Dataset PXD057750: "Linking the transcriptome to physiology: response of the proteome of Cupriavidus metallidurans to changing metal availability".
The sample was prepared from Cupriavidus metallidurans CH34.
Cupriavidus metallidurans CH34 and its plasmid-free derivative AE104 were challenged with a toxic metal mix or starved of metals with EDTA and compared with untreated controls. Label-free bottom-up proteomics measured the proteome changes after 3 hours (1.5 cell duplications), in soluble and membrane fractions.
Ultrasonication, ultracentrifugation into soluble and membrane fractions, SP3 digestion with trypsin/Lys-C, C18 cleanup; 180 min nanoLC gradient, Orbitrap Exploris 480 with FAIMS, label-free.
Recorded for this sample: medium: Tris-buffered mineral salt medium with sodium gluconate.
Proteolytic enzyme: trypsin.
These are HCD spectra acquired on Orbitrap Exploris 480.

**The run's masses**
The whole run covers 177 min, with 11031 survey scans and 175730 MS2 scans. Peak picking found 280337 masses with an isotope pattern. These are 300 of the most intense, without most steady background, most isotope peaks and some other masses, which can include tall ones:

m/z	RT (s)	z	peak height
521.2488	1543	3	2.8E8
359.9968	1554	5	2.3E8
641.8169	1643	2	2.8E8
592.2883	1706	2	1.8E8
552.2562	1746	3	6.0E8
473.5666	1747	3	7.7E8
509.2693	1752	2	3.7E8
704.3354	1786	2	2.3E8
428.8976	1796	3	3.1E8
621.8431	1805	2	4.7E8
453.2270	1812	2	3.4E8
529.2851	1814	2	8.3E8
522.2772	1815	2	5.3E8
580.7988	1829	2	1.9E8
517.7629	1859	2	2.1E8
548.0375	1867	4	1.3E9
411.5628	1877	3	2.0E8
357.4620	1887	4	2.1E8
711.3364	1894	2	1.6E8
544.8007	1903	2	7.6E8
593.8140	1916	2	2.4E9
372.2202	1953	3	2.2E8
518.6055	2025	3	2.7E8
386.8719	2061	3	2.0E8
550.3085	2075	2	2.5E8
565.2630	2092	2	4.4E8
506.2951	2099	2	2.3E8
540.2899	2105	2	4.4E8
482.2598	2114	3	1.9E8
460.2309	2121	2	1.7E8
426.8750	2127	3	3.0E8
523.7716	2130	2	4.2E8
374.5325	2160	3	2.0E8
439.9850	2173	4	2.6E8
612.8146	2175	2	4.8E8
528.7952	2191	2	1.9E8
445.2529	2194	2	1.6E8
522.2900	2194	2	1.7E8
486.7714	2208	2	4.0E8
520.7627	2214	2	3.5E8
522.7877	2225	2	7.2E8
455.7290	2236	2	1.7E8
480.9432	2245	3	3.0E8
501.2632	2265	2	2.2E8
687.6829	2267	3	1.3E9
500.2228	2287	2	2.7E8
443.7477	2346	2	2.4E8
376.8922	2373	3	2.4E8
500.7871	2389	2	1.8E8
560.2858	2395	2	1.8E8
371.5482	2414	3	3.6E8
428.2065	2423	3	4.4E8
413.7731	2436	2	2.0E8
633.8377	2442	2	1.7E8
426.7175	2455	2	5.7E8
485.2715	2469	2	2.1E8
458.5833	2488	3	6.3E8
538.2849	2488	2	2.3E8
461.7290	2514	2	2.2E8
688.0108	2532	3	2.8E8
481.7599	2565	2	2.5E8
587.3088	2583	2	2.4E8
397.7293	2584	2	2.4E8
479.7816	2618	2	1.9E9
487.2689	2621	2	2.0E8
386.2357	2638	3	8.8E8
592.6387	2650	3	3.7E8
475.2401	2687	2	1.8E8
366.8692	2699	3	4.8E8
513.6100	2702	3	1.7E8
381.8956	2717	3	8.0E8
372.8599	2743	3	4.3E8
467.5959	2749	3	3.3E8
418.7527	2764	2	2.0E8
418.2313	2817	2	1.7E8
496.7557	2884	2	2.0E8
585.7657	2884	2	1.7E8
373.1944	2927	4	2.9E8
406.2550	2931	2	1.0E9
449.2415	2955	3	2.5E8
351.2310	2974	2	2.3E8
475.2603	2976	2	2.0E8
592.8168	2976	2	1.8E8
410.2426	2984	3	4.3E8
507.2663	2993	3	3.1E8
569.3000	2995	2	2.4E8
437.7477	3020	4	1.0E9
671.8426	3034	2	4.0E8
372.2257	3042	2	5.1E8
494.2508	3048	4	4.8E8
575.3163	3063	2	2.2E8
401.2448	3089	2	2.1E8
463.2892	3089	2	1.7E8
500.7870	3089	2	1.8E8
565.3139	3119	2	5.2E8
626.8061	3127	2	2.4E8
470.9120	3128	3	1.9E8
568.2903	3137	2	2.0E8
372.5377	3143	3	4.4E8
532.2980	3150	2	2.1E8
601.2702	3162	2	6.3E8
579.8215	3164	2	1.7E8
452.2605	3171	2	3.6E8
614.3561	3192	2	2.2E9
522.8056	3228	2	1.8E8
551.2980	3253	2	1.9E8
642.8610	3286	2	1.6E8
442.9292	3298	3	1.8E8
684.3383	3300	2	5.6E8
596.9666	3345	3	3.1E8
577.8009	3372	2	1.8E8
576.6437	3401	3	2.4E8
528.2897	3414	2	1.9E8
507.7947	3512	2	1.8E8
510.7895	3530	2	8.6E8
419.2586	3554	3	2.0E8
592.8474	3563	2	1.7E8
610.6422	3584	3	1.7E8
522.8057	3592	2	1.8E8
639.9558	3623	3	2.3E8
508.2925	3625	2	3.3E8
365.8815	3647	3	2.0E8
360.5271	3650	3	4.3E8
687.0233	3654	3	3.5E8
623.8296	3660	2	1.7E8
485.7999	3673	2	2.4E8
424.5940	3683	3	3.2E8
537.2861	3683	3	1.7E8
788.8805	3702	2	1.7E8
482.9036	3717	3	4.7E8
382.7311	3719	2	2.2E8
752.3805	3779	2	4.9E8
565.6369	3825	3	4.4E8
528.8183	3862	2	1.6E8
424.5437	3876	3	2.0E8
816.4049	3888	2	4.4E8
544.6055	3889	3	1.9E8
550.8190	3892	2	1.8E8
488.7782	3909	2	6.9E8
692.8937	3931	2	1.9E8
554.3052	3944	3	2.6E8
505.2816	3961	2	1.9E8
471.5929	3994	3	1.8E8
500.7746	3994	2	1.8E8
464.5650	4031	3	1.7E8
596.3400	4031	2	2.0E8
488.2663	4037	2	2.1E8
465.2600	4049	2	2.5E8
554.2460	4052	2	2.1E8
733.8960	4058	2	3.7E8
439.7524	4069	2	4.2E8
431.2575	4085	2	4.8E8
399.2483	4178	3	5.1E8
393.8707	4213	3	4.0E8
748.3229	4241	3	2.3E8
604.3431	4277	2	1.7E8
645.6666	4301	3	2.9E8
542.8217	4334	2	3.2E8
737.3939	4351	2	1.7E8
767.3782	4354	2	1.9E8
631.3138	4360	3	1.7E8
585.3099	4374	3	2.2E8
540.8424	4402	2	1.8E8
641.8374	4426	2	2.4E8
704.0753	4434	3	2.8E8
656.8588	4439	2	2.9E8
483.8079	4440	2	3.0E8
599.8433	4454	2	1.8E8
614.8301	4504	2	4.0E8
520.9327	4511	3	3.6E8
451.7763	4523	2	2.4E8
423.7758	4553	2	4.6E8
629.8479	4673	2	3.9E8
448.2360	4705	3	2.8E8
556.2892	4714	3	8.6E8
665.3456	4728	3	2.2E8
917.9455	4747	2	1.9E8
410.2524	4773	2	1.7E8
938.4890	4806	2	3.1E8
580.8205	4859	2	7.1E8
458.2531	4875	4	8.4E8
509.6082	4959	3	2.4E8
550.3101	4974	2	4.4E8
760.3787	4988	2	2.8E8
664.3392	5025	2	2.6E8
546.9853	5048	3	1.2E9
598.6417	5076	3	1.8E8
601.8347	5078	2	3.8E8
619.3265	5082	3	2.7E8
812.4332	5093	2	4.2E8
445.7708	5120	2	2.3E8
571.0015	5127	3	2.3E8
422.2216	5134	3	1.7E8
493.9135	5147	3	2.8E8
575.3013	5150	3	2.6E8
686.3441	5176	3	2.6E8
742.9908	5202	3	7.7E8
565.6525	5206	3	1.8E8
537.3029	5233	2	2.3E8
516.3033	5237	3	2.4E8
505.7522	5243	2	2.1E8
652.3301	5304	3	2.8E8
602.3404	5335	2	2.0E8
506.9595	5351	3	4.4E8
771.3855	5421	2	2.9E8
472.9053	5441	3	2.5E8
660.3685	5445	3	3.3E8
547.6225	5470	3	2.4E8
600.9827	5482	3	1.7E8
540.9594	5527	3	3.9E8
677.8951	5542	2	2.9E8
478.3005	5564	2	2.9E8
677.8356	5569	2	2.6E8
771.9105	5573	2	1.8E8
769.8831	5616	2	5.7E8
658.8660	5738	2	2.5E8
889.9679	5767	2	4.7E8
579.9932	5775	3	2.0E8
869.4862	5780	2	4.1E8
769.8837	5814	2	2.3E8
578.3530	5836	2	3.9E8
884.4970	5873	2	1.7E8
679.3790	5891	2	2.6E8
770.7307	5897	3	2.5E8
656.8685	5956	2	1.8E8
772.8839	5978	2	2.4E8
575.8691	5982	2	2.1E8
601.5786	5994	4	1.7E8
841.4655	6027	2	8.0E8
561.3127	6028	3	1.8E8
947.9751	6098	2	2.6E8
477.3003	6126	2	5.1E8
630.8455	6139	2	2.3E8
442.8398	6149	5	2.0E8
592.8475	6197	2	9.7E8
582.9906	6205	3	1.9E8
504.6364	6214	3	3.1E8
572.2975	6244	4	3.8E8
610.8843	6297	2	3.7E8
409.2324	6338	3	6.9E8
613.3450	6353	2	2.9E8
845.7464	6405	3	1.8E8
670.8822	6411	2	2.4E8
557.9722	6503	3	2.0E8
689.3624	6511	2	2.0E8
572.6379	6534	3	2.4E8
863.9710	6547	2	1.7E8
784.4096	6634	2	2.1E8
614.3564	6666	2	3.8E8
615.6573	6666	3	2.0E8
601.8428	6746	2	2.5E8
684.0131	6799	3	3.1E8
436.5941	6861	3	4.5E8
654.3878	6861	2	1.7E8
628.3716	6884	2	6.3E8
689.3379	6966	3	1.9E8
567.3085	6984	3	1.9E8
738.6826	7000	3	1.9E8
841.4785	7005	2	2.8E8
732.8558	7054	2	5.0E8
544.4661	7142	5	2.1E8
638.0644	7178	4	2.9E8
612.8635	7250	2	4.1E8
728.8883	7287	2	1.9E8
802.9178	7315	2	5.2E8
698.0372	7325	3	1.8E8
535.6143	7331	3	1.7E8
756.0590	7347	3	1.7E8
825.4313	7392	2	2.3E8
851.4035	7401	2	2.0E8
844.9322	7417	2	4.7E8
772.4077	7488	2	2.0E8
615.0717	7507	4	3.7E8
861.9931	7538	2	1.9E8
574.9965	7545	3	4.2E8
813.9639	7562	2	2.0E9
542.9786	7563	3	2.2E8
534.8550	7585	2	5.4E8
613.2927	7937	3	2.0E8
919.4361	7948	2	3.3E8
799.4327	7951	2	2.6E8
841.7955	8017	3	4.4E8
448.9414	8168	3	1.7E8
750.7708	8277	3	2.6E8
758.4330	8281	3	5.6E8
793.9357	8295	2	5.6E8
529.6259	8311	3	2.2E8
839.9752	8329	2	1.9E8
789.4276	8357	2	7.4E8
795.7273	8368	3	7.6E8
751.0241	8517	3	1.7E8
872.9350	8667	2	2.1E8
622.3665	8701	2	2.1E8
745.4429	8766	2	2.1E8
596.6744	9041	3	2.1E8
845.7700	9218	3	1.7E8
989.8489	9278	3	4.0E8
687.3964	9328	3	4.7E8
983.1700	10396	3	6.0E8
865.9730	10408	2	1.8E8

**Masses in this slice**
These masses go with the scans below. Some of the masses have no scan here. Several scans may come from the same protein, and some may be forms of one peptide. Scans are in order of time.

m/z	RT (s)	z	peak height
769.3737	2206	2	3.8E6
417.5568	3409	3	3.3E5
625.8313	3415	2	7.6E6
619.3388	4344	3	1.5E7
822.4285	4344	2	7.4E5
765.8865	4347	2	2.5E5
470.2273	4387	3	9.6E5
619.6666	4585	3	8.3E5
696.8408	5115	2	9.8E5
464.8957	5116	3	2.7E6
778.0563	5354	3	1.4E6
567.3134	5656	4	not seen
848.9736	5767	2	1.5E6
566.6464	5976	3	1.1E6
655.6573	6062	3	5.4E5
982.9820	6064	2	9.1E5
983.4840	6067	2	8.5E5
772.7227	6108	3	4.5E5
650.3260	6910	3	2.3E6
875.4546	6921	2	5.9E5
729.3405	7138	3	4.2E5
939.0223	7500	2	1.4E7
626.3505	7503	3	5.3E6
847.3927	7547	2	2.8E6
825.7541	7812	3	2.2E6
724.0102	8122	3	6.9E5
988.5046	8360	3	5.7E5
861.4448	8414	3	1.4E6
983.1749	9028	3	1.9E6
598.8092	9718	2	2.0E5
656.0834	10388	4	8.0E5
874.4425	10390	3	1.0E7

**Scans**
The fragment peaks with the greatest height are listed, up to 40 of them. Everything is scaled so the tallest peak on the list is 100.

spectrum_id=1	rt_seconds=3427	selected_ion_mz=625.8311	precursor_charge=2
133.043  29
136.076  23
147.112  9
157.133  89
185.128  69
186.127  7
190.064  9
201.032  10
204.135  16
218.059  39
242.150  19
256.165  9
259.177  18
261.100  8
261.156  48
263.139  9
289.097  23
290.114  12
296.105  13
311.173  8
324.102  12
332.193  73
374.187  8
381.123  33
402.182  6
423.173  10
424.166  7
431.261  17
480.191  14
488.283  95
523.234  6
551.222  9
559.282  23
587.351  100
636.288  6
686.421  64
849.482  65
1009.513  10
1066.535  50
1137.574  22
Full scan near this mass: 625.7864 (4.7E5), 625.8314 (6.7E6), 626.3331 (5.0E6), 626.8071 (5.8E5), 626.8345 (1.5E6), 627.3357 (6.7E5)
Call: LAGC(+57.02)YVVGVAGGK
Estimated probability: 0.99
Peak identities: 133.043 [imm(C(cam))]; 136.076 [imm(Y)]; 147.112 [y1]; 157.133 [a2]; 185.128 [b2]; 190.064 [internal-GC(+57.02)-CO]; 204.135 [y2]; 218.059 [internal-GC(+57.02)]; 242.150 [b3]; 256.165 [internal-VVG]; 261.156 [y3]; 263.139 [internal-YV]; 289.097 [internal-AGC(+57.02)]; 296.105 [internal-C(+57.02)Y-CO]; 324.102 [internal-C(+57.02)Y]; 332.193 [y4]; 374.187 [a4]; 381.123 [internal-GC(+57.02)Y]; 402.182 [b4]; 423.173 [internal-C(+57.02)YV]; 431.261 [y5]; 480.191 [internal-GC(+57.02)YV]; 488.283 [y6]; 587.351 [y7]; 686.421 [y8]; 849.482 [y9]; 1009.513 [y10]; 1066.535 [y11]; 1137.574 [y12]

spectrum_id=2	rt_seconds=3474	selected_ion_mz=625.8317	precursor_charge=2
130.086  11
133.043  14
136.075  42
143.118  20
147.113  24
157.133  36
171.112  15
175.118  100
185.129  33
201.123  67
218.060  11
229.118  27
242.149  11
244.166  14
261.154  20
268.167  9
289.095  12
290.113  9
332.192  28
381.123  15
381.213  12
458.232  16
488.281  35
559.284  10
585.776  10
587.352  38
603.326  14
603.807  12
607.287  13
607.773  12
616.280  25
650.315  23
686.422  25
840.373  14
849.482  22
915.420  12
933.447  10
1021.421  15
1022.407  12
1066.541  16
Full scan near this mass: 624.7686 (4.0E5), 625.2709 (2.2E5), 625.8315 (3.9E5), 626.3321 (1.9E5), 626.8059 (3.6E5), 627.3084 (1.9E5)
Same precursor as scan 1. Shared peaks include scan 1's y1, y3, y4, y6, y7, y8, y9 and y11.
Call: LAGC(+57.02)YVVGVAGGK
Estimated probability: 0.99
Peak identities: 130.086 [y1-NH3]; 133.043 [imm(C(cam))]; 136.075 [imm(Y)]; 147.113 [y1]; 157.133 [a2]; 185.129 [b2]; 242.149 [b3]; 261.154 [y3]; 289.095 [internal-AGC(+57.02)]; 332.192 [y4]; 381.123 [internal-GC(+57.02)Y]; 488.281 [y6]; 587.352 [y7]; 686.422 [y8]; 849.482 [y9]; 1066.541 [y11]

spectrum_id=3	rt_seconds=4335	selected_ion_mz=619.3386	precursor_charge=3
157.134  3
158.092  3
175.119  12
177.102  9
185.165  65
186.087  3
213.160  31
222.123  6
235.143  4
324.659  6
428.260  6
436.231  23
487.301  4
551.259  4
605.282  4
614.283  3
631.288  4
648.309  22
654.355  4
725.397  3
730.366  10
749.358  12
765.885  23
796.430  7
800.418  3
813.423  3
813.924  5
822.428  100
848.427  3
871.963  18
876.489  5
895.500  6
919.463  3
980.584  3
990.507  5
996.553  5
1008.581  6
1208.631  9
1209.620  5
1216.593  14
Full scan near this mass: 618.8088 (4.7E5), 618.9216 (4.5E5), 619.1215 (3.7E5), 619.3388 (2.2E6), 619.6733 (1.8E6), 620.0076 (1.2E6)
Call: IVLASRPEAAVTPDNFR
Estimated probability: 0.99
Peak identities: 158.092 [y1-NH3]; 175.119 [y1]; 185.165 [a2]; 213.160 [b2]; 324.659 [y5++]; 428.260 [internal-LASR]; 436.231 [y3]; 551.259 [y4]; 631.288 [y5-NH3]; 648.309 [y5]; 730.366 [y13++]; 749.358 [y6]; 765.885 [y14++]; 813.423 [y15-H2O++]; 813.924 [y15-H2O++ isotope]; 822.428 [y15++]; 848.427 [y7]; 871.963 [y16++]; 919.463 [y8]; 980.584 [a10]; 990.507 [y9]; 1008.581 [b10]; 1216.593 [y11]

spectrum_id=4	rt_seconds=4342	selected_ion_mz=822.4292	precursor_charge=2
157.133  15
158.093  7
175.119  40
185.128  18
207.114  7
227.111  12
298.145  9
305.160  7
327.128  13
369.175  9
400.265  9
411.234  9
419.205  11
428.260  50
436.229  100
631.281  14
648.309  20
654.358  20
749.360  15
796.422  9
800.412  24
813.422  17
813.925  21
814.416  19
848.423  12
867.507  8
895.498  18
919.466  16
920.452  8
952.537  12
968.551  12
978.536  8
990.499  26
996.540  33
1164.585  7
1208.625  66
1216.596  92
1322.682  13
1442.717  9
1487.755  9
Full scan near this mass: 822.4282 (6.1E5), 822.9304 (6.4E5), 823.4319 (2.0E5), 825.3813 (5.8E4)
Against scan 3, the neutral mass is about 212.15 Da lighter. The two peak together, so the shorter may have broken off the longer in the ion source. Recurring here: that scan's y1, y3, y5, y6, y7, y8, y9 and y11. Shifted by that mass: that scan's b10 to 796.422 (b8 here).
Call: LASRPEAAVTPDNFR
Estimated probability: 0.99
Peak identities: 157.133 [a2]; 158.093 [y1-NH3]; 175.119 [y1]; 185.128 [b2]; 305.160 [y2-NH3]; 327.128 [internal-PDN]; 369.175 [internal-PEAA]; 400.265 [a4]; 411.234 [b4-NH3]; 419.205 [y3-NH3]; 428.260 [b4]; 436.229 [y3]; 631.281 [y5-NH3]; 648.309 [y5]; 654.358 [b6]; 749.360 [y6]; 796.422 [b8]; 813.422 [parent-H2O++]; 813.925 [parent-H2O++ isotope]; 848.423 [y7]; 867.507 [a9]; 895.498 [b9]; 919.466 [y8]; 968.551 [a10]; 978.536 [b10-H2O]; 990.499 [y9]; 996.540 [b10]; 1208.625 [b12]; 1216.596 [y11]; 1322.682 [b13]

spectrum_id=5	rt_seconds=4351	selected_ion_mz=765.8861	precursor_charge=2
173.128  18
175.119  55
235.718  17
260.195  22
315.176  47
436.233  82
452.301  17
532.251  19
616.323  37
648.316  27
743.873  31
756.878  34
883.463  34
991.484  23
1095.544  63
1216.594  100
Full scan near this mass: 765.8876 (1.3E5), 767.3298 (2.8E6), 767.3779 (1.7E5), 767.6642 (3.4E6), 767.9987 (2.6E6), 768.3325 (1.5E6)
Relative to scan 4, the neutral mass is about 113.09 Da lighter. The peaks in common include that scan's y1, y3, y5 and y11. Moved by the same mass: scan 4's b4 to 315.176 (b3 here), b10 to 883.463 (b9 here), b12 to 1095.544 (b11 here).
Call: ASRPEAAVTPDNFR
Estimated probability: 0.85
Other candidates: another sequence or form [0.15]
Peak identities: 175.119 [y1]; 315.176 [b3]; 436.233 [y3]; 648.316 [y5]; 756.878 [parent-H2O++]; 883.463 [b9]; 1095.544 [b11]; 1216.594 [y11]

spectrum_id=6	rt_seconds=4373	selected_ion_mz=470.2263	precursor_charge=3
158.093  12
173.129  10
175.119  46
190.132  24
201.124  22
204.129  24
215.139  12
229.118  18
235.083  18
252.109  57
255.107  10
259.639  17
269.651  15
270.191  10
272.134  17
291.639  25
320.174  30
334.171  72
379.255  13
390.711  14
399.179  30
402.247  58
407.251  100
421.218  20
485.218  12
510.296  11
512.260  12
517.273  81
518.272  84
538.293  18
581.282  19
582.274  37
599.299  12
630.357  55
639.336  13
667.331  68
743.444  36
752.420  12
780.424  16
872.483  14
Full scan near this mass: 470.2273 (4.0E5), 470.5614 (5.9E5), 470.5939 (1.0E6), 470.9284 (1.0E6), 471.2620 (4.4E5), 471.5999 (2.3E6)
Call: NHFLSLDPYM(+15.99)R
Estimated probability: 0.99
Peak identities: 158.093 [y1-NH3]; 175.119 [y1]; 235.083 [b2-NH3]; 252.109 [b2]; 259.639 [y4-CH4SO++]; 291.639 [y4++]; 399.179 [b3]; 421.218 [y3-CH4SO]; 485.218 [y3]; 512.260 [b4]; 518.272 [y4-CH4SO]; 581.282 [b5-H2O]; 582.274 [y4]; 599.299 [b5]
Likely co-fragmented peptide: RLHMELIDLNR [z=3] - 270.191 [b2]; 402.247 [y3]; 407.251 [b3]; 517.273 [y4]; 538.293 [b4]; 630.357 [y5]; 667.331 [b5]; 743.444 [y6]; 780.424 [b6]; 872.483 [y7]

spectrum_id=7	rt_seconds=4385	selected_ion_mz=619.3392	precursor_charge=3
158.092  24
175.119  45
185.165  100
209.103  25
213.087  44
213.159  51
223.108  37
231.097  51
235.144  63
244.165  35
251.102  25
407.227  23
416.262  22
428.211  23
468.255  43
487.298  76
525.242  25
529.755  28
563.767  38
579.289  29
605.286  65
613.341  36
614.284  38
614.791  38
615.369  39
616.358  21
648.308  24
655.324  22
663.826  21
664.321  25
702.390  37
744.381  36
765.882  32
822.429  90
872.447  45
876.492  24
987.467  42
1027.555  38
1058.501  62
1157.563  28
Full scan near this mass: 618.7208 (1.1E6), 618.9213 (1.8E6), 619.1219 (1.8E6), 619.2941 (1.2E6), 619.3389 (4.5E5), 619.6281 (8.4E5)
Same precursor as scan 3. The peaks in common include scan 3's b2, y1, y5, y14++ and y15++.
Call: IVLASRPEAAVTPDNFR
Estimated probability: 0.90
Peak identities: 158.092 [y1-NH3]; 175.119 [y1]; 185.165 [a2]; 213.159 [b2]; 613.341 [parent-H2O+++]; 648.308 [y5]; 765.882 [y14++]; 822.429 [y15++]
Likely co-fragmented peptide: YVDGRPHSVDTVVLSTQHAPDISQAQIR [z=5] - 416.262 [y3]; 487.298 [y4]; 702.390 [y6]; 1027.555 [y9]

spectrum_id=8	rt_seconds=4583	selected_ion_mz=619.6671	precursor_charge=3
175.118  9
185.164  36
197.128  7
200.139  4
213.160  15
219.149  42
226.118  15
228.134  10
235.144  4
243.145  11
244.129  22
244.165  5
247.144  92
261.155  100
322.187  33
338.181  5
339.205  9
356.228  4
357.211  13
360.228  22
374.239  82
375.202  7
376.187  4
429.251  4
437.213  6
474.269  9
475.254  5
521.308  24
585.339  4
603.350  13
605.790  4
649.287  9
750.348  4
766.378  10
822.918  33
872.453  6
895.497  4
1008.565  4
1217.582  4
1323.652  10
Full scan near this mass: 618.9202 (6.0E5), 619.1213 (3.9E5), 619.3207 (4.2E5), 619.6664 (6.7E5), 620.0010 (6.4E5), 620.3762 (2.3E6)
Against scan 7, this peptide measures about 0.98 Da heavier. Shared peaks include scan 7's b2 and y1. Moved by the same mass, divided by the ion's charge: scan 7's y5 to 649.287, y14++ to 766.378, y15++ to 822.918.
Call: IVLASRPEAAVTPDN(+0.98)FR
Estimated probability: 0.99
Peak identities: 175.118 [y1]; 185.164 [a2]; 213.160 [b2]; 322.187 [y2]; 360.228 [b7-H2O++]; 437.213 [y3]; 649.287 [y5]; 750.348 [y6]; 766.378 [y14++]; 822.918 [y15++]; 872.453 [y16++]; 1217.582 [y11]

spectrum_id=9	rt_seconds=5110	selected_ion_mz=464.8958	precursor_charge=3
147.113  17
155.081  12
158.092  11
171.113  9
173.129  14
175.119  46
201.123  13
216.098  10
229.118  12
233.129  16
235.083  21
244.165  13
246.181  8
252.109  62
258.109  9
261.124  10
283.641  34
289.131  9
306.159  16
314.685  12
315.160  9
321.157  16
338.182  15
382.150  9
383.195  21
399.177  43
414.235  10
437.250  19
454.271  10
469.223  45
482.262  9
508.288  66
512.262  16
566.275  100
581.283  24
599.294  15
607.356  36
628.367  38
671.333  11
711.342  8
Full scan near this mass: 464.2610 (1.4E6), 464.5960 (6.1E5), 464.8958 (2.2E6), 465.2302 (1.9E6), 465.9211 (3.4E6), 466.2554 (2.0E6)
Relative to scan 6, the neutral mass is about 15.99 Da lighter. Recurring here: scan 6's b2, b3, b4, b5 and y1. Shifted by that mass, divided by the ion's charge: scan 6's y3 to 469.223, y4 to 566.275, y4++ to 283.641.
Call: NHFLSLDPYMR
Estimated probability: 0.99
Peak identities: 158.092 [y1-NH3]; 173.129 [internal-LS-CO]; 175.119 [y1]; 201.123 [internal-LS]; 229.118 [internal-LD]; 233.129 [internal-PY-CO]; 235.083 [b2-NH3]; 252.109 [b2]; 261.124 [internal-PY]; 283.641 [y4++]; 289.131 [y2-NH3]; 306.159 [y2]; 382.150 [b3-NH3]; 399.177 [b3]; 469.223 [y3]; 512.262 [b4]; 566.275 [y4]; 581.283 [b5-H2O]; 599.294 [b5]

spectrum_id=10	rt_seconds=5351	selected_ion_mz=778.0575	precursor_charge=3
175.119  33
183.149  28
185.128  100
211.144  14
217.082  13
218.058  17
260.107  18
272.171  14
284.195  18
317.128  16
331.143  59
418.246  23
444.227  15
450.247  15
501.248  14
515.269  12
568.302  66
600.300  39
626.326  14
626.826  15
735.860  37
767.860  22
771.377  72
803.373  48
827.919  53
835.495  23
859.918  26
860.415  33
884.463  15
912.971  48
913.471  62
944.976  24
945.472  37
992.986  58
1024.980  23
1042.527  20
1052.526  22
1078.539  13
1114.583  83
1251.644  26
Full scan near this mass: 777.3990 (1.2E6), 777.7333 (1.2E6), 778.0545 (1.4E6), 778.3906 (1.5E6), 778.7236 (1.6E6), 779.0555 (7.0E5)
Call: IAVC(+57.02)GLIAGYDGQDM(+15.99)PIRNPR
Estimated probability: 0.99
Peak identities: 175.119 [y1]; 185.128 [b2]; 272.171 [y2]; 284.195 [b3]; 317.128 [internal-VC(+57.02)G]; 331.143 [internal-AVC(+57.02)]; 418.246 [y7-CH4SO++]; 444.227 [b4]; 450.247 [y7++]; 501.248 [b5]; 568.302 [y10-CH4SO++]; 600.300 [y10++]; 735.860 [y13-CH4SO++]; 767.860 [y13++]; 771.377 [y14-CH4SO++]; 803.373 [y14++]; 827.919 [y15-CH4SO++]; 859.918 [y15++]; 860.415 [y15++ isotope]; 912.971 [y17-CH4SO++]; 913.471 [y17-CH4SO++ isotope]; 944.976 [y17++]; 945.472 [y17++ isotope]; 992.986 [y18-CH4SO++]; 1024.980 [y18++]

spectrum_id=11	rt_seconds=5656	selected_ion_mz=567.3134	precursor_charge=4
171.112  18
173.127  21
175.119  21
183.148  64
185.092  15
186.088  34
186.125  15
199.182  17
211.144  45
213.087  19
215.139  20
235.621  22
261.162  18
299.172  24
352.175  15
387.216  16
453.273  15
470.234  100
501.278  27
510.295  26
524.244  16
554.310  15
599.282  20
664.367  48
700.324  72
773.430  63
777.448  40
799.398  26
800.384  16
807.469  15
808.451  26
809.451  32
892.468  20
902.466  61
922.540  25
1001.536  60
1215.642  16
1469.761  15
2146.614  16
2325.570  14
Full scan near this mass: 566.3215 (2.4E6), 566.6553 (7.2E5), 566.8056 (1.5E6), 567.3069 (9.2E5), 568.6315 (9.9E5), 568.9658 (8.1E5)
Call: LGQLAGNHFLTIVEGK(+57.02)ENLR
Estimated probability: 0.35
Other candidates: another sequence or form [0.65]
Peak identities: 171.112 [b2]; 175.119 [y1]; 299.172 [b3]; 387.216 [y6++]; 773.430 [y6]; 892.468 [y15++]; 902.466 [y7]; 1001.536 [y8]

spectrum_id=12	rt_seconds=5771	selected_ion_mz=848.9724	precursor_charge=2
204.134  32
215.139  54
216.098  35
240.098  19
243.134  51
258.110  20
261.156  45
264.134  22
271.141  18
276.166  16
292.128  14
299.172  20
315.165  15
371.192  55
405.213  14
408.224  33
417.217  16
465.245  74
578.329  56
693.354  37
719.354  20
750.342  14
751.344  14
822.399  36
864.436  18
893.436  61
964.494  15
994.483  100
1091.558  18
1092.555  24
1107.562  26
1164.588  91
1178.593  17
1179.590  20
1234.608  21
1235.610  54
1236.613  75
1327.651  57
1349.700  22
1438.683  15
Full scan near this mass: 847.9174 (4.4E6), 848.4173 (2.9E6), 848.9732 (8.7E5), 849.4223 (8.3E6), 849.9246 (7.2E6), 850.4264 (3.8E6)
Call: LGQLAGNHFLTIVEGK
Estimated probability: 0.60
Other candidates: another sequence or form [0.40]
Peak identities: 204.134 [y2]; 299.172 [b3]; 315.165 [y3-H2O]
Likely co-fragmented peptide: IEQYGLTAEDLGFGGK [z=2] - 243.134 [b2]; 261.156 [y3]; 371.192 [b3]; 408.224 [y4]; 465.245 [y5]; 578.329 [y6]; 693.354 [y7]; 822.399 [y8]; 893.436 [y9]; 994.483 [y10]; 1107.562 [y11]; 1164.588 [y12]; 1327.651 [y13]

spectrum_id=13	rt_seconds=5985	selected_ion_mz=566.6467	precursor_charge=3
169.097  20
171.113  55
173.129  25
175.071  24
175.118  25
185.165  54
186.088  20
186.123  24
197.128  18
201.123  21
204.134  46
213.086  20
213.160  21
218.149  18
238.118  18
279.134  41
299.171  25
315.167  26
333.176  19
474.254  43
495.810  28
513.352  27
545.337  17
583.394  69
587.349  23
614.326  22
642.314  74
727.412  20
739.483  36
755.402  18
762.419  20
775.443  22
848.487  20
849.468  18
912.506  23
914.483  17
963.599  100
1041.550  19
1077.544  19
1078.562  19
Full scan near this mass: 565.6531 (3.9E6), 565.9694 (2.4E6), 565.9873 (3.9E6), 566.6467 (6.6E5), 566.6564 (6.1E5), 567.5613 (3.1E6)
Call: LGQLAGN(+0.98)HFLTIVEGK
Estimated probability: 0.50
Other candidates: another sequence or form [0.50]
Peak identities: 171.113 [b2]; 186.123 [y2-H2O]; 204.134 [y2]; 299.171 [b3]; 315.167 [y3-H2O]; 333.176 [y3]; 755.402 [y14-H2O++]; 849.468 [parent++]

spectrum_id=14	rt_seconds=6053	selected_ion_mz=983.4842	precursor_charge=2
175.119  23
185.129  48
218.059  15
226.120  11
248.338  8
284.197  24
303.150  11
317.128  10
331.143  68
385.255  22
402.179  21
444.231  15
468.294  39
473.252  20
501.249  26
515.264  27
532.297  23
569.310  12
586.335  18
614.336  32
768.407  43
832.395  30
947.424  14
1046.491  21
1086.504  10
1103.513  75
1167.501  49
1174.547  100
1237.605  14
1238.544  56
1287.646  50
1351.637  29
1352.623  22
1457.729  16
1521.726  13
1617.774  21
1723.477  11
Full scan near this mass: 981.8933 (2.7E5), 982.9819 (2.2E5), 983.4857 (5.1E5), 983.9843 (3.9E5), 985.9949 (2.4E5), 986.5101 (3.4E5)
Call: IAVC(+57.02)GLIAGYDGQDM(+15.99)PIR via the M+1 peak
Estimated probability: 0.99
Peak identities: 175.119 [y1]; 185.129 [b2]; 218.059 [internal-C(+57.02)G]; 284.197 [b3]; 317.128 [internal-VC(+57.02)G]; 331.143 [internal-AVC(+57.02)]; 385.255 [y3]; 444.231 [b4]; 468.294 [y4-CH4SO]; 473.252 [a5]; 501.249 [b5]; 515.264 [y4-NH3]; 532.297 [y4]; 586.335 [a6]; 614.336 [b6]; 832.395 [y7]; 947.424 [y8]; 1046.491 [y9-CH4SO]; 1103.513 [y10-CH4SO]; 1167.501 [y10]; 1174.547 [y11-CH4SO]; 1238.544 [y11]; 1351.637 [y12]; 1457.729 [y14-CH4SO]; 1521.726 [y14]; 1617.774 [y15-CH4SO]

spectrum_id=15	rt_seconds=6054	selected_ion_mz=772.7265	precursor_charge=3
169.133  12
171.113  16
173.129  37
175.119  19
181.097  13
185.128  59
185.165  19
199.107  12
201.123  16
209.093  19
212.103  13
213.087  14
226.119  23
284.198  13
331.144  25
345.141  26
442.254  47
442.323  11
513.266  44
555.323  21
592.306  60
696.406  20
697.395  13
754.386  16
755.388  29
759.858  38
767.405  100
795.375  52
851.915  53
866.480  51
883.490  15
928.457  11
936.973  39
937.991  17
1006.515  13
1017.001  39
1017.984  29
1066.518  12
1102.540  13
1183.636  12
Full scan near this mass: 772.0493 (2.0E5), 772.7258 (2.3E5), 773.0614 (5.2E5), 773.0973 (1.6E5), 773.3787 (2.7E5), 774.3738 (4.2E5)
Relative to scan 10, the neutral mass is about 15.99 Da lighter. Recurring here: scan 10's b2, b3 and y1. Shifted by that mass, divided by the ion's charge: scan 10's y7++ to 442.254, y10++ to 592.306, y13++ to 759.858, y14++ to 795.375, y15++ to 851.915.
Call: IAVC(+57.02)GLIAGYDGQDMPIRNPR
Estimated probability: 0.90
Peak identities: 171.113 [internal-AV]; 175.119 [y1]; 185.128 [b2]; 212.103 [internal-NP]; 284.198 [b3]; 331.144 [internal-AVC(+57.02)]; 442.254 [y7++]; 592.306 [y10++]; 759.858 [y13++]; 795.375 [y14++]; 851.915 [y15++]; 866.480 [y7-NH3]; 883.490 [y7]; 928.457 [y17-NH3++]; 936.973 [y17++]; 1017.001 [y18++]; 1066.518 [y19++]

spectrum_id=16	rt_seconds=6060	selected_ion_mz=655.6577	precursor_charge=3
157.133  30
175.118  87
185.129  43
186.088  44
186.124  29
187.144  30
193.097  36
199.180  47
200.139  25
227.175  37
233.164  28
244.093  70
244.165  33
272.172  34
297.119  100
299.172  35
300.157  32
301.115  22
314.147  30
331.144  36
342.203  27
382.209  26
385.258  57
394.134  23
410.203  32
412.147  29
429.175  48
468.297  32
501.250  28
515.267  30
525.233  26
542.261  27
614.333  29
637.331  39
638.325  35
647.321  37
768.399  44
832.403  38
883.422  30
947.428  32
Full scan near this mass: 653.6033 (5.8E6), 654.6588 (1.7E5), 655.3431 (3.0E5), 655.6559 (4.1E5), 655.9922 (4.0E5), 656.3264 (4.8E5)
Relative to scan 10, the neutral mass is about 367.20 Da lighter. Shared peaks include scan 10's b2, b5 and y1.
Call: IAVC(+57.02)GLIAGYDGQDM(+15.99)PIR
Estimated probability: 0.90
Peak identities: 157.133 [a2]; 175.118 [y1]; 185.129 [b2]; 301.115 [internal-DGQ]; 331.144 [internal-AVC(+57.02)]; 385.258 [y3]; 468.297 [y4-CH4SO]; 501.250 [b5]; 515.267 [y4-NH3]; 614.333 [b6]; 647.321 [y5]; 768.399 [y7-CH4SO]; 832.403 [y7]; 947.428 [y8]

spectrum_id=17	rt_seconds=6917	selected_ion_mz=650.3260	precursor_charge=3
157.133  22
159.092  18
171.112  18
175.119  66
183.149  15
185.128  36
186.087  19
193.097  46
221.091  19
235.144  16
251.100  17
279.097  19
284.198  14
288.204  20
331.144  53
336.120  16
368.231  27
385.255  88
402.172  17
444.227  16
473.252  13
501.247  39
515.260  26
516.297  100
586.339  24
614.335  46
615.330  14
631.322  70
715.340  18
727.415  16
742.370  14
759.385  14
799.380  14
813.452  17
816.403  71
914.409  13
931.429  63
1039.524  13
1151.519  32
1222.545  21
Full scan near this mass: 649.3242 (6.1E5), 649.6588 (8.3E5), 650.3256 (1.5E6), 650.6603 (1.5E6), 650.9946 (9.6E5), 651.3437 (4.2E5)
Compared with scan 16, this peptide measures about 16.00 Da lighter. The peaks in common include scan 16's b2, b5, b6, y1 and y3. Shifted by that mass: that scan's y5 to 631.322, y7 to 816.403, y8 to 931.429.
Call: IAVC(+57.02)GLIAGYDGQDMPIR
Estimated probability: 0.99
Peak identities: 157.133 [a2]; 171.112 [internal-AV]; 175.119 [y1]; 185.128 [b2]; 186.087 [internal-GQ]; 193.097 [internal-GY-CO]; 221.091 [internal-GY]; 251.100 [internal-YD-CO]; 279.097 [internal-YD]; 284.198 [b3]; 288.204 [y2]; 331.144 [internal-AVC(+57.02)]; 336.120 [internal-GYD]; 368.231 [y3-NH3]; 385.255 [y3]; 444.227 [b4]; 473.252 [a5]; 501.247 [b5]; 516.297 [y4]; 586.339 [a6]; 614.335 [b6]; 631.322 [y5]; 727.415 [b7]; 759.385 [y6]; 799.380 [y7-NH3]; 816.403 [y7]; 914.409 [y8-NH3]; 931.429 [y8]; 1151.519 [y10]; 1222.545 [y11]

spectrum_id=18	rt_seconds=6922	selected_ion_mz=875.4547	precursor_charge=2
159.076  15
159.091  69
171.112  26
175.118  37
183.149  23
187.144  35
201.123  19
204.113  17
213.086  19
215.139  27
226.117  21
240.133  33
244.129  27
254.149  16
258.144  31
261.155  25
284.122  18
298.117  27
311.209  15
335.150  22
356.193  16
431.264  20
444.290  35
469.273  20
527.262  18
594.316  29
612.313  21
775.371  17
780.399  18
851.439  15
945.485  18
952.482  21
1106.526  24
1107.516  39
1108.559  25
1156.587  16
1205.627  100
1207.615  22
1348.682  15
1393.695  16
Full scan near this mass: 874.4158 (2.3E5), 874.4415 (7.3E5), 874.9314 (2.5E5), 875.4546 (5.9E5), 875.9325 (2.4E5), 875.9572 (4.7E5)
Call: LGSVGMPGVTAWYGLNK
Estimated probability: 0.99
Peak identities: 159.091 [imm(W)]; 171.112 [b2]; 201.123 [internal-VT]; 240.133 [b3-H2O]; 244.129 [y2-NH3]; 254.149 [internal-PGV]; 258.144 [b3]; 261.155 [y2]; 431.264 [y4]; 527.262 [b6-H2O]; 594.316 [y5]; 612.313 [internal-PGVTAW]; 780.399 [y6]; 851.439 [y7]; 952.482 [y8]; 1108.559 [y10]; 1156.587 [b12]; 1205.627 [y11]; 1393.695 [y13]

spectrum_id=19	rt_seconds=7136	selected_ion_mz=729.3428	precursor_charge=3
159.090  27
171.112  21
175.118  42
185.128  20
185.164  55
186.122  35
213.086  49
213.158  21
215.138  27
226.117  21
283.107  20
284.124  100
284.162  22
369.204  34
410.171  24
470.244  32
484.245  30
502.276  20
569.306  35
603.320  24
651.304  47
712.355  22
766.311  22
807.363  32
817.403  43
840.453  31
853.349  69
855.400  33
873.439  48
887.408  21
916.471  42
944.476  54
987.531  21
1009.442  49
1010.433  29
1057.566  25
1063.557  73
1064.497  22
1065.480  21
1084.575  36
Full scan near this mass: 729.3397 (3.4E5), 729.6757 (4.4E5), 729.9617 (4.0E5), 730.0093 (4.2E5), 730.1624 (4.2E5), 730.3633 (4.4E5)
Call: VIGM(+15.99)FGWQELGVSDGGMMQK
Estimated probability: 0.90
Peak identities: 159.090 [imm(W)]; 185.164 [a2]; 213.158 [b2]; 651.304 [y6]; 766.311 [y7]; 853.349 [y8]; 1009.442 [y10]; 1064.497 [b9]

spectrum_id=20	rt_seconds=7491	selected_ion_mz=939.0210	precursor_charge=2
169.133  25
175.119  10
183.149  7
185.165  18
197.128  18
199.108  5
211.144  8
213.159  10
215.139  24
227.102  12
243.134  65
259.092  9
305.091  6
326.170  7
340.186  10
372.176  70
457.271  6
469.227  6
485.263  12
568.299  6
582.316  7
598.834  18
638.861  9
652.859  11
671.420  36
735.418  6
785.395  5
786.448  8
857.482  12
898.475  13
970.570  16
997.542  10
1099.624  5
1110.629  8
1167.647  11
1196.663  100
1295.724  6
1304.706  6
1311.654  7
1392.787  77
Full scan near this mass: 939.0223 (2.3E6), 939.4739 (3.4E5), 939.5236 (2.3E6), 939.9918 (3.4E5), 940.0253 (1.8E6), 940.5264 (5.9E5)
Call: IEELPVPELADGQVLVR
Estimated probability: 0.99
Peak identities: 169.133 [internal-PV-CO]; 175.119 [y1]; 183.149 [internal-LP-CO]; 185.165 [internal-VL-CO]; 197.128 [internal-PV]; 199.108 [internal-PE-CO]; 211.144 [internal-LP]; 213.159 [internal-VL]; 215.139 [a2]; 227.102 [internal-PE]; 243.134 [b2]; 259.092 [internal-EE]; 326.170 [internal-VPE]; 340.186 [internal-ELP]; 372.176 [b3]; 469.227 [internal-EELP]; 485.263 [b4]; 582.316 [b5]; 598.834 [y11++]; 671.420 [y6]; 786.448 [y7]; 857.482 [y8]; 970.570 [y9]; 1099.624 [y10]; 1196.663 [y11]; 1295.724 [y12]; 1392.787 [y13]

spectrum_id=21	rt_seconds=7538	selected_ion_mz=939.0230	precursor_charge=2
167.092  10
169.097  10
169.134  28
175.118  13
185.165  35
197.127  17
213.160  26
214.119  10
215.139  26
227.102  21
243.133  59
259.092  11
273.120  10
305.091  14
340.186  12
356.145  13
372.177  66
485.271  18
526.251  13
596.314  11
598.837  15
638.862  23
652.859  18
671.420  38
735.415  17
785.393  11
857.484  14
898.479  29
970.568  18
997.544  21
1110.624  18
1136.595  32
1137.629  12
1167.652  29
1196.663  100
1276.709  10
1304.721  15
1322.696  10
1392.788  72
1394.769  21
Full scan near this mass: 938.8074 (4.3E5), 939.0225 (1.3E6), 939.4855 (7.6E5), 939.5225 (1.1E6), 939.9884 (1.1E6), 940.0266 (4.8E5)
The same precursor as scan 20. The peaks in common include scan 20's b3, y1, y6, y8, y9, y11, y11++ and y13.
Call: IEELPVPELADGQVLVR
Estimated probability: 0.99
Peak identities: 169.134 [internal-PV-CO]; 175.118 [y1]; 185.165 [internal-VL-CO]; 197.127 [internal-PV]; 213.160 [internal-VL]; 215.139 [a2]; 227.102 [internal-PE]; 243.133 [b2]; 259.092 [internal-EE]; 340.186 [internal-ELP]; 372.177 [b3]; 526.251 [internal-PELAD]; 598.837 [y11++]; 671.420 [y6]; 857.484 [y8]; 970.568 [y9]; 1196.663 [y11]; 1392.788 [y13]

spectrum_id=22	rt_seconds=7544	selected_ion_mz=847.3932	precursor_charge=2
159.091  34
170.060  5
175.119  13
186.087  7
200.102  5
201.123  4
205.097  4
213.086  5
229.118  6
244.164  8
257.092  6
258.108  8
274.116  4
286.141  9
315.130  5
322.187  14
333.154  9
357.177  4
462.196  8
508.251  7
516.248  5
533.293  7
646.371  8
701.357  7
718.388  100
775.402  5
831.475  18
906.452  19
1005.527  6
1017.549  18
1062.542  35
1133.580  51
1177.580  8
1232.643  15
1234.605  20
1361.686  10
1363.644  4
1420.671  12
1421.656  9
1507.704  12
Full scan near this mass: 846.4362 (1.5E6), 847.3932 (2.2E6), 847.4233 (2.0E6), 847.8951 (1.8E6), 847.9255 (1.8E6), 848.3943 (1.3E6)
Call: WSGEGC(+57.02)WIPLGEFR
Estimated probability: 0.99
Peak identities: 159.091 [imm(W)]; 175.119 [y1]; 274.116 [b2]; 322.187 [y2]; 508.251 [y4]; 701.357 [y6-NH3]; 718.388 [y6]; 831.475 [y7]; 1017.549 [y8]; 1177.580 [y9]; 1234.605 [y10]; 1363.644 [y11]; 1420.671 [y12]; 1507.704 [y13]

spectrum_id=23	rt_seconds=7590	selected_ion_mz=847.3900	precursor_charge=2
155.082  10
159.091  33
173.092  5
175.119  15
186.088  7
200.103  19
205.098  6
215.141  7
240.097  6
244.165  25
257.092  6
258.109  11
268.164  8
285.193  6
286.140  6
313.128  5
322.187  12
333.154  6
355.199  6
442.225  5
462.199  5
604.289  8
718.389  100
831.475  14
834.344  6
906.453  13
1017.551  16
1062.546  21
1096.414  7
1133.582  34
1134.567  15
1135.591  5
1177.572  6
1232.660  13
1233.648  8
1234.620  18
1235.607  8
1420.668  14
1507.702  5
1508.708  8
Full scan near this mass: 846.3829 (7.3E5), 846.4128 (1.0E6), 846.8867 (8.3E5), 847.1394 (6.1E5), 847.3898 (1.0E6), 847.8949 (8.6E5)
Same precursor as scan 22. Recurring here: scan 22's y2, y6, y7, y8, y9, y10, y12 and y13.
Call: WSGEGC(+57.02)WIPLGEFR
Estimated probability: 0.99
Peak identities: 159.091 [imm(W)]; 175.119 [y1]; 268.164 [internal-PLG]; 313.128 [b3-H2O]; 322.187 [y2]; 718.389 [y6]; 831.475 [y7]; 1017.551 [y8]; 1177.572 [y9]; 1234.620 [y10]; 1420.668 [y12]; 1507.702 [y13]; 1508.708 [y13 isotope]

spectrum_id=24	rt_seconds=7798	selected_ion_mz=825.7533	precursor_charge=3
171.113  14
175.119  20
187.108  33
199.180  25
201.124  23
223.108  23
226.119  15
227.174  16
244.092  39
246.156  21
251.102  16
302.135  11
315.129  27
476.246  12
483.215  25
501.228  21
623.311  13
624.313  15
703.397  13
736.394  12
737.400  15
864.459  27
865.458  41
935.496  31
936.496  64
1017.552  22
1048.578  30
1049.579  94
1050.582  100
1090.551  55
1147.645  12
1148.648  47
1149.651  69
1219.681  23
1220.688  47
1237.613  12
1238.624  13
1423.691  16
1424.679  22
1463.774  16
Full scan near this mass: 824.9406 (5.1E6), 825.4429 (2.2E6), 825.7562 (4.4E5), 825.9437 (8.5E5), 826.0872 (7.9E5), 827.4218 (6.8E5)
Call: SYADPQPLNEVMIGGTVGEVIASK
Estimated probability: 0.60
Other candidates: another sequence or form [0.40]
Peak identities: 201.124 [y4-NH3++]; 223.108 [a2]; 251.102 [b2]; 703.397 [y7]; 736.394 [y15-H2O++]; 1017.552 [y11]
Likely co-fragmented peptide: SVDQAVLAQLFTEAR [z=2] - 175.119 [y1]; 187.108 [b2]; 246.156 [y2]; 302.135 [b3]; 476.246 [y4]; 501.228 [b5]; 623.311 [y5]; 864.459 [y7]; 935.496 [y8]; 1048.578 [y9]; 1147.645 [y10]

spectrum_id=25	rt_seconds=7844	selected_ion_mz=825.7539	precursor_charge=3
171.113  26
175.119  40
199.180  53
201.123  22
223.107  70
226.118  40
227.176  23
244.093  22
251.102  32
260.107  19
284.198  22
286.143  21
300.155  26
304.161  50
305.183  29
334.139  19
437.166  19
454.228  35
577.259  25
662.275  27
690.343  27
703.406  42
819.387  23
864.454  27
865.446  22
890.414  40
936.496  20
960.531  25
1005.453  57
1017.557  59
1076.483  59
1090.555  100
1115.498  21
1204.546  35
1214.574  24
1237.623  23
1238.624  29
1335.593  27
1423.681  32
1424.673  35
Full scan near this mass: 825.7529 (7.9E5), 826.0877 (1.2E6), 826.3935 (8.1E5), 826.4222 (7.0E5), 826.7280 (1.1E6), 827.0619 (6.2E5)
Call: SYADPQPLNEVMIGGTVGEVIASK
Estimated probability: 0.90
Peak identities: 201.123 [y4-NH3++]; 223.107 [a2]; 251.102 [b2]; 284.198 [internal-VIA]; 305.183 [y3]; 437.166 [b4]; 454.228 [internal-PLNE]; 662.275 [b6]; 703.406 [y7]; 960.531 [y10]; 1017.557 [y11]; 1115.498 [b10]; 1214.574 [b11]

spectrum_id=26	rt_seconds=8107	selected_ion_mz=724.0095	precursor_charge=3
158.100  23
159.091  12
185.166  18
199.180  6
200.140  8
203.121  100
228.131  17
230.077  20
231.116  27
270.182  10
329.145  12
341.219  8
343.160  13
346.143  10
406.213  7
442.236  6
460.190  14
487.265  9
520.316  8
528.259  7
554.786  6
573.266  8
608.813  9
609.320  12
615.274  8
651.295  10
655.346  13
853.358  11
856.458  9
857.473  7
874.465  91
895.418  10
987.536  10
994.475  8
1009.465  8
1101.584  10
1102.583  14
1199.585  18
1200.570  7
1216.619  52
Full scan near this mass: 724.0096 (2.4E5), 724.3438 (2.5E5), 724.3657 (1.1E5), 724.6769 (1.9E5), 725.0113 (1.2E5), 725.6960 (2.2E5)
Call: VIGMFGWQELGVSDGGMMQK
Estimated probability: 0.60
Other candidates: another sequence or form [0.40]
Peak identities: 159.091 [imm(W)]; 185.166 [a2]; 270.182 [b3]; 406.213 [y3]; 651.295 [y6]; 853.358 [y8]; 1200.570 [b11-H2O]

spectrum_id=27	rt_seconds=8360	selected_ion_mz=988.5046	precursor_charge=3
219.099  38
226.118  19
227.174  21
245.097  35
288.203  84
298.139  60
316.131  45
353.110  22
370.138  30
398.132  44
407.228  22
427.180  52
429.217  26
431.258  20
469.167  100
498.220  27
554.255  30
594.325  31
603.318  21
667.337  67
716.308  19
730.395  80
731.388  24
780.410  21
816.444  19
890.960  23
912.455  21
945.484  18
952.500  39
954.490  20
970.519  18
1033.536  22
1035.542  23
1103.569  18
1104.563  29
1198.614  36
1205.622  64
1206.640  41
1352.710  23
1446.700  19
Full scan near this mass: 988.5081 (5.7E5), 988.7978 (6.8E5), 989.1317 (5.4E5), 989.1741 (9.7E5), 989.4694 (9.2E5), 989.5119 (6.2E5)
Compared with scan 18, this peptide measures about 1213.60 Da heavier. The peaks in common include that scan's y4, y5, y6, y8 and y11.
Call: VDTTHIPLSAYLGSVGM(+15.99)PGVTAWYGLNK
Estimated probability: 0.90
Peak identities: 298.139 [b3-H2O]; 431.258 [y4]; 554.255 [b5]; 594.325 [y5]; 603.318 [y11++]; 667.337 [b6]; 780.410 [y6]; 952.500 [y8]; 1033.536 [y9-H2O]; 1035.542 [b10]; 1198.614 [b11]; 1205.622 [y11]

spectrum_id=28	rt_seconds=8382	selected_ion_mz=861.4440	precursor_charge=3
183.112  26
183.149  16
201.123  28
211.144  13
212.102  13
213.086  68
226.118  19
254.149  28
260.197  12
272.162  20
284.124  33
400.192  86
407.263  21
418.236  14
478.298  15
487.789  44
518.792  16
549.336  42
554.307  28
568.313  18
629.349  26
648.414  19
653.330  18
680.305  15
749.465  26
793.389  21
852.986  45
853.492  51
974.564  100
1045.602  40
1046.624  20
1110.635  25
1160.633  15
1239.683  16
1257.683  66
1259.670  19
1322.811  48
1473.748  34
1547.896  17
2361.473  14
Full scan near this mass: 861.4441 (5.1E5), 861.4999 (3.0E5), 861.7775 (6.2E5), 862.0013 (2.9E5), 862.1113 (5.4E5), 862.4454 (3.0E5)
Call: ISAAGYTFIADTNPDAPQTVAAFLK
Estimated probability: 0.99
Peak identities: 183.112 [b2-H2O]; 201.123 [b2]; 212.102 [internal-NP]; 213.086 [internal-PD]; 226.118 [internal-PQ]; 254.149 [b3-H2O]; 260.197 [y2]; 272.162 [b3]; 284.124 [internal-PDA]; 407.263 [y3]; 478.298 [y4]; 487.789 [y9++]; 549.336 [y5]; 629.349 [y12++]; 648.414 [y6]; 749.465 [y7]; 793.389 [b8-H2O]; 974.564 [y9]; 1045.602 [y10]; 1160.633 [y11]; 1239.683 [y12-H2O]; 1257.683 [y12]

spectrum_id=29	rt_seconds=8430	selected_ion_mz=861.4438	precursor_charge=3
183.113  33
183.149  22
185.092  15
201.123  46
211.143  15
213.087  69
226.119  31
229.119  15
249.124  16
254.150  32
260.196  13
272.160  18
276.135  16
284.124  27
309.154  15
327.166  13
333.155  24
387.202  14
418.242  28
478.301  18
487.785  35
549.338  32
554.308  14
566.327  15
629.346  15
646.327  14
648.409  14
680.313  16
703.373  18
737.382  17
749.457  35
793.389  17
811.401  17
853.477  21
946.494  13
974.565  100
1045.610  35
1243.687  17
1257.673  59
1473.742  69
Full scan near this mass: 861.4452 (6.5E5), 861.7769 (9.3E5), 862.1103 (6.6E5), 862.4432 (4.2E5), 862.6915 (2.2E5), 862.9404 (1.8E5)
Same precursor as scan 28. Shared peaks include scan 28's y5, y6, y7, y9, y9++, y10, y12 and y12++.
Call: ISAAGYTFIADTNPDAPQTVAAFLK
Estimated probability: 0.90
Peak identities: 183.113 [b2-H2O]; 185.092 [internal-PD-CO]; 201.123 [b2]; 213.087 [internal-PD]; 226.119 [internal-PQ]; 249.124 [internal-TF]; 254.150 [b3-H2O]; 260.196 [y2]; 272.160 [b3]; 284.124 [internal-PDA]; 309.154 [internal-PQT-H2O]; 327.166 [internal-PQT]; 478.301 [y4]; 487.785 [y9++]; 549.338 [y5]; 629.346 [y12++]; 646.327 [b7-H2O]; 648.409 [y6]; 749.457 [y7]; 793.389 [b8-H2O]; 811.401 [b8]; 974.565 [y9]; 1045.610 [y10]; 1257.673 [y12]

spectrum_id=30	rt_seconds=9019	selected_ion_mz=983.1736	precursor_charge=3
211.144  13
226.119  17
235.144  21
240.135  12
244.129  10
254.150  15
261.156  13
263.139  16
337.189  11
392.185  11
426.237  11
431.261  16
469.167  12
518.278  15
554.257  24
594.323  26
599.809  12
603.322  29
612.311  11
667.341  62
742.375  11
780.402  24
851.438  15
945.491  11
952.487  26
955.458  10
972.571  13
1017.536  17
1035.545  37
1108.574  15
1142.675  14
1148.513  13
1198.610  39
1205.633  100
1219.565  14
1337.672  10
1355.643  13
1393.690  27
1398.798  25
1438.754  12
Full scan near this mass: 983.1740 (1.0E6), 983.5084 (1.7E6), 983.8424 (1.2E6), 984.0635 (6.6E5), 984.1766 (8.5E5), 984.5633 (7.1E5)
Compared with scan 27, the neutral mass is about 15.99 Da lighter. Recurring here: that scan's b10, b11, y4, y5, y6, y8, y11 and y11++.
Call: VDTTHIPLSAYLGSVGMPGVTAWYGLNK
Estimated probability: 0.90
Peak identities: 211.144 [internal-IP]; 244.129 [y2-NH3]; 254.150 [internal-PGV]; 261.156 [y2]; 426.237 [internal-PGVTA]; 431.261 [y4]; 518.278 [b10++]; 554.257 [b5]; 594.323 [y5]; 599.809 [b11++]; 603.322 [y11++]; 612.311 [internal-PGVTAW]; 667.341 [b6]; 780.402 [y6]; 851.438 [y7]; 952.487 [y8]; 1017.536 [b10-H2O]; 1035.545 [b10]; 1108.574 [y10]; 1198.610 [b11]; 1205.633 [y11]; 1393.690 [y13]

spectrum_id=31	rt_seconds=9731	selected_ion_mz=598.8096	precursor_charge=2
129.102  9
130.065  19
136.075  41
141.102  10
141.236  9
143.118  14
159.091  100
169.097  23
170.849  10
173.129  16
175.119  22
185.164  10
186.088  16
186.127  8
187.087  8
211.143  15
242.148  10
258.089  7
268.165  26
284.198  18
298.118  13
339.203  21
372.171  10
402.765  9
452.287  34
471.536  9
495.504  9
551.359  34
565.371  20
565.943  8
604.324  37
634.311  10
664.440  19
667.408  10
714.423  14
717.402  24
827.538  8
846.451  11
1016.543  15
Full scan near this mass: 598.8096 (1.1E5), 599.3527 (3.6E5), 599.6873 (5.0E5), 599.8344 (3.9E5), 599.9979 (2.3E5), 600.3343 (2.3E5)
Call: unknown

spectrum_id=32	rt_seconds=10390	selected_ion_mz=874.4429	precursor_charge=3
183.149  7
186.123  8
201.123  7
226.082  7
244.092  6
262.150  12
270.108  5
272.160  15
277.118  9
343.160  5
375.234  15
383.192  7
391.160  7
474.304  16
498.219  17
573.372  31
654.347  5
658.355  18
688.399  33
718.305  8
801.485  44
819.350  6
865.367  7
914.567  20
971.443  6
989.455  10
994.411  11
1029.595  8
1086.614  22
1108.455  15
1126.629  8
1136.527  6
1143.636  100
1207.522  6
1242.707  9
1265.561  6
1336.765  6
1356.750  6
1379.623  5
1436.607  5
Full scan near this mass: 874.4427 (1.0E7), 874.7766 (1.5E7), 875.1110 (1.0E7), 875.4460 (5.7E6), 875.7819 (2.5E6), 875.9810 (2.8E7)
Call: AVTPN(+0.98)GIDGYFENVGGDILDVVLSR
Estimated probability: 0.95
Peak identities: 201.123 [internal-VT]; 226.082 [internal-EN-H2O]; 244.092 [internal-EN]; 262.150 [y2]; 270.108 [internal-PN(+0.98)G]; 272.160 [b3]; 277.118 [internal-FE]; 343.160 [internal-ENV]; 375.234 [y3]; 383.192 [internal-PN(+0.98)GI]; 391.160 [internal-FEN]; 474.304 [y4]; 498.219 [internal-PN(+0.98)GID]; 573.372 [y5]; 654.347 [b7]; 688.399 [y6]; 801.485 [y7]; 914.567 [y8]; 971.443 [b10-H2O]; 989.455 [b10]; 1029.595 [y9]; 1086.614 [y10]; 1136.527 [b11]; 1143.636 [y11]; 1242.707 [y12]; 1265.561 [b12]; 1356.750 [y13]; 1379.623 [b13]

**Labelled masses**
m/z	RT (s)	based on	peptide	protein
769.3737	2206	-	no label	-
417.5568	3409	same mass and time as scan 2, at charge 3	LAGC(+57.02)YVVGVAGGK	Oxidoreductase/alcolhol dehydrogenase (Q1LM98)
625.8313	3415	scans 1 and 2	LAGC(+57.02)YVVGVAGGK	Oxidoreductase/alcolhol dehydrogenase (Q1LM98)
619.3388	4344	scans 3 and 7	IVLASRPEAAVTPDNFR	Oxidoreductase/alcolhol dehydrogenase (Q1LM98)
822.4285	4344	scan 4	LASRPEAAVTPDNFR	Oxidoreductase/alcolhol dehydrogenase (Q1LM98)
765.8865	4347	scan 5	ASRPEAAVTPDNFR	Oxidoreductase/alcolhol dehydrogenase (Q1LM98)
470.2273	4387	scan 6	NHFLSLDPYM(+15.99)R	Oxidoreductase/alcolhol dehydrogenase (Q1LM98)
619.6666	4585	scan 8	IVLASRPEAAVTPDN(+0.98)FR	Oxidoreductase/alcolhol dehydrogenase (Q1LM98)
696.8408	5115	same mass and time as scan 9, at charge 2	NHFLSLDPYMR	Oxidoreductase/alcolhol dehydrogenase (Q1LM98)
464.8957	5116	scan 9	NHFLSLDPYMR	Oxidoreductase/alcolhol dehydrogenase (Q1LM98)
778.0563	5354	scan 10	IAVC(+57.02)GLIAGYDGQDM(+15.99)PIRNPR	Oxidoreductase/alcolhol dehydrogenase (Q1LM98)
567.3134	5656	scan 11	LGQLAGNHFLTIVEGK(+57.02)ENLR (only a guess)	DUF3830 family protein (Q1LM09), if the peptide is right
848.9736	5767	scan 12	LGQLAGNHFLTIVEGK (uncertain)	DUF3830 family protein (Q1LM09), if the peptide is right
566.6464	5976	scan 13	LGQLAGN(+0.98)HFLTIVEGK (uncertain)	DUF3830 family protein (Q1LM09), if the peptide is right
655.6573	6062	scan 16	IAVC(+57.02)GLIAGYDGQDM(+15.99)PIR	Oxidoreductase/alcolhol dehydrogenase (Q1LM98)
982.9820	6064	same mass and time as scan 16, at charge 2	IAVC(+57.02)GLIAGYDGQDM(+15.99)PIR	Oxidoreductase/alcolhol dehydrogenase (Q1LM98)
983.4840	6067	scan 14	IAVC(+57.02)GLIAGYDGQDM(+15.99)PIR via the M+1 peak	Oxidoreductase/alcolhol dehydrogenase (Q1LM98)
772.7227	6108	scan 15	IAVC(+57.02)GLIAGYDGQDMPIRNPR	Oxidoreductase/alcolhol dehydrogenase (Q1LM98)
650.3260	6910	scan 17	IAVC(+57.02)GLIAGYDGQDMPIR	Oxidoreductase/alcolhol dehydrogenase (Q1LM98)
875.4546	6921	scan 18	LGSVGMPGVTAWYGLNK	Oxidoreductase/alcolhol dehydrogenase (Q1LM98)
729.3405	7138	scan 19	VIGM(+15.99)FGWQELGVSDGGMMQK	Oxidoreductase/alcolhol dehydrogenase (Q1LM98)
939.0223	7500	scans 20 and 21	IEELPVPELADGQVLVR	Oxidoreductase/alcolhol dehydrogenase (Q1LM98)
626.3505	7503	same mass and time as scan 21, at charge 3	IEELPVPELADGQVLVR	Oxidoreductase/alcolhol dehydrogenase (Q1LM98)
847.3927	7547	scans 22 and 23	WSGEGC(+57.02)WIPLGEFR	DUF3830 family protein (Q1LM09)
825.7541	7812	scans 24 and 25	SYADPQPLNEVMIGGTVGEVIASK	Oxidoreductase/alcolhol dehydrogenase (Q1LM98)
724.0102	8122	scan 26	VIGMFGWQELGVSDGGMMQK (uncertain)	Oxidoreductase/alcolhol dehydrogenase (Q1LM98), if the peptide is right
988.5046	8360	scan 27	VDTTHIPLSAYLGSVGM(+15.99)PGVTAWYGLNK	Oxidoreductase/alcolhol dehydrogenase (Q1LM98)
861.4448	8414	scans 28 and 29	ISAAGYTFIADTNPDAPQTVAAFLK	DUF3830 family protein (Q1LM09)
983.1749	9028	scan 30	VDTTHIPLSAYLGSVGMPGVTAWYGLNK	Oxidoreductase/alcolhol dehydrogenase (Q1LM98)
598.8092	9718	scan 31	no label	-
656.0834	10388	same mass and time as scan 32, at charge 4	AVTPN(+0.98)GIDGYFENVGGDILDVVLSR	Oxidoreductase/alcolhol dehydrogenase (Q1LM98)
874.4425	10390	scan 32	AVTPN(+0.98)GIDGYFENVGGDILDVVLSR	Oxidoreductase/alcolhol dehydrogenase (Q1LM98)

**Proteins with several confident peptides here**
- Scans 1, 2, 3, 4, 5, 6, 7, 8, 9, 10, 14, 15, 16, 17, 18, 19, 20, 21, 25, 27, 30 and 32: 13 peptides of Oxidoreductase/alcolhol dehydrogenase (Rmet_1849, Q1LM98). These scans cover residues 9-53, 61-84, 94-141, 170-182, 215-239 and 246-266 of its 337 residues. Scans 24 and 26 may belong here too.
- Scans 22, 23, 28 and 29: 2 peptides of DUF3830 family protein (Rmet_1938, Q1LM09). These scans cover residues 6-30 and 43-56 of its 136 residues. Scans 11, 12 and 13 may belong here too.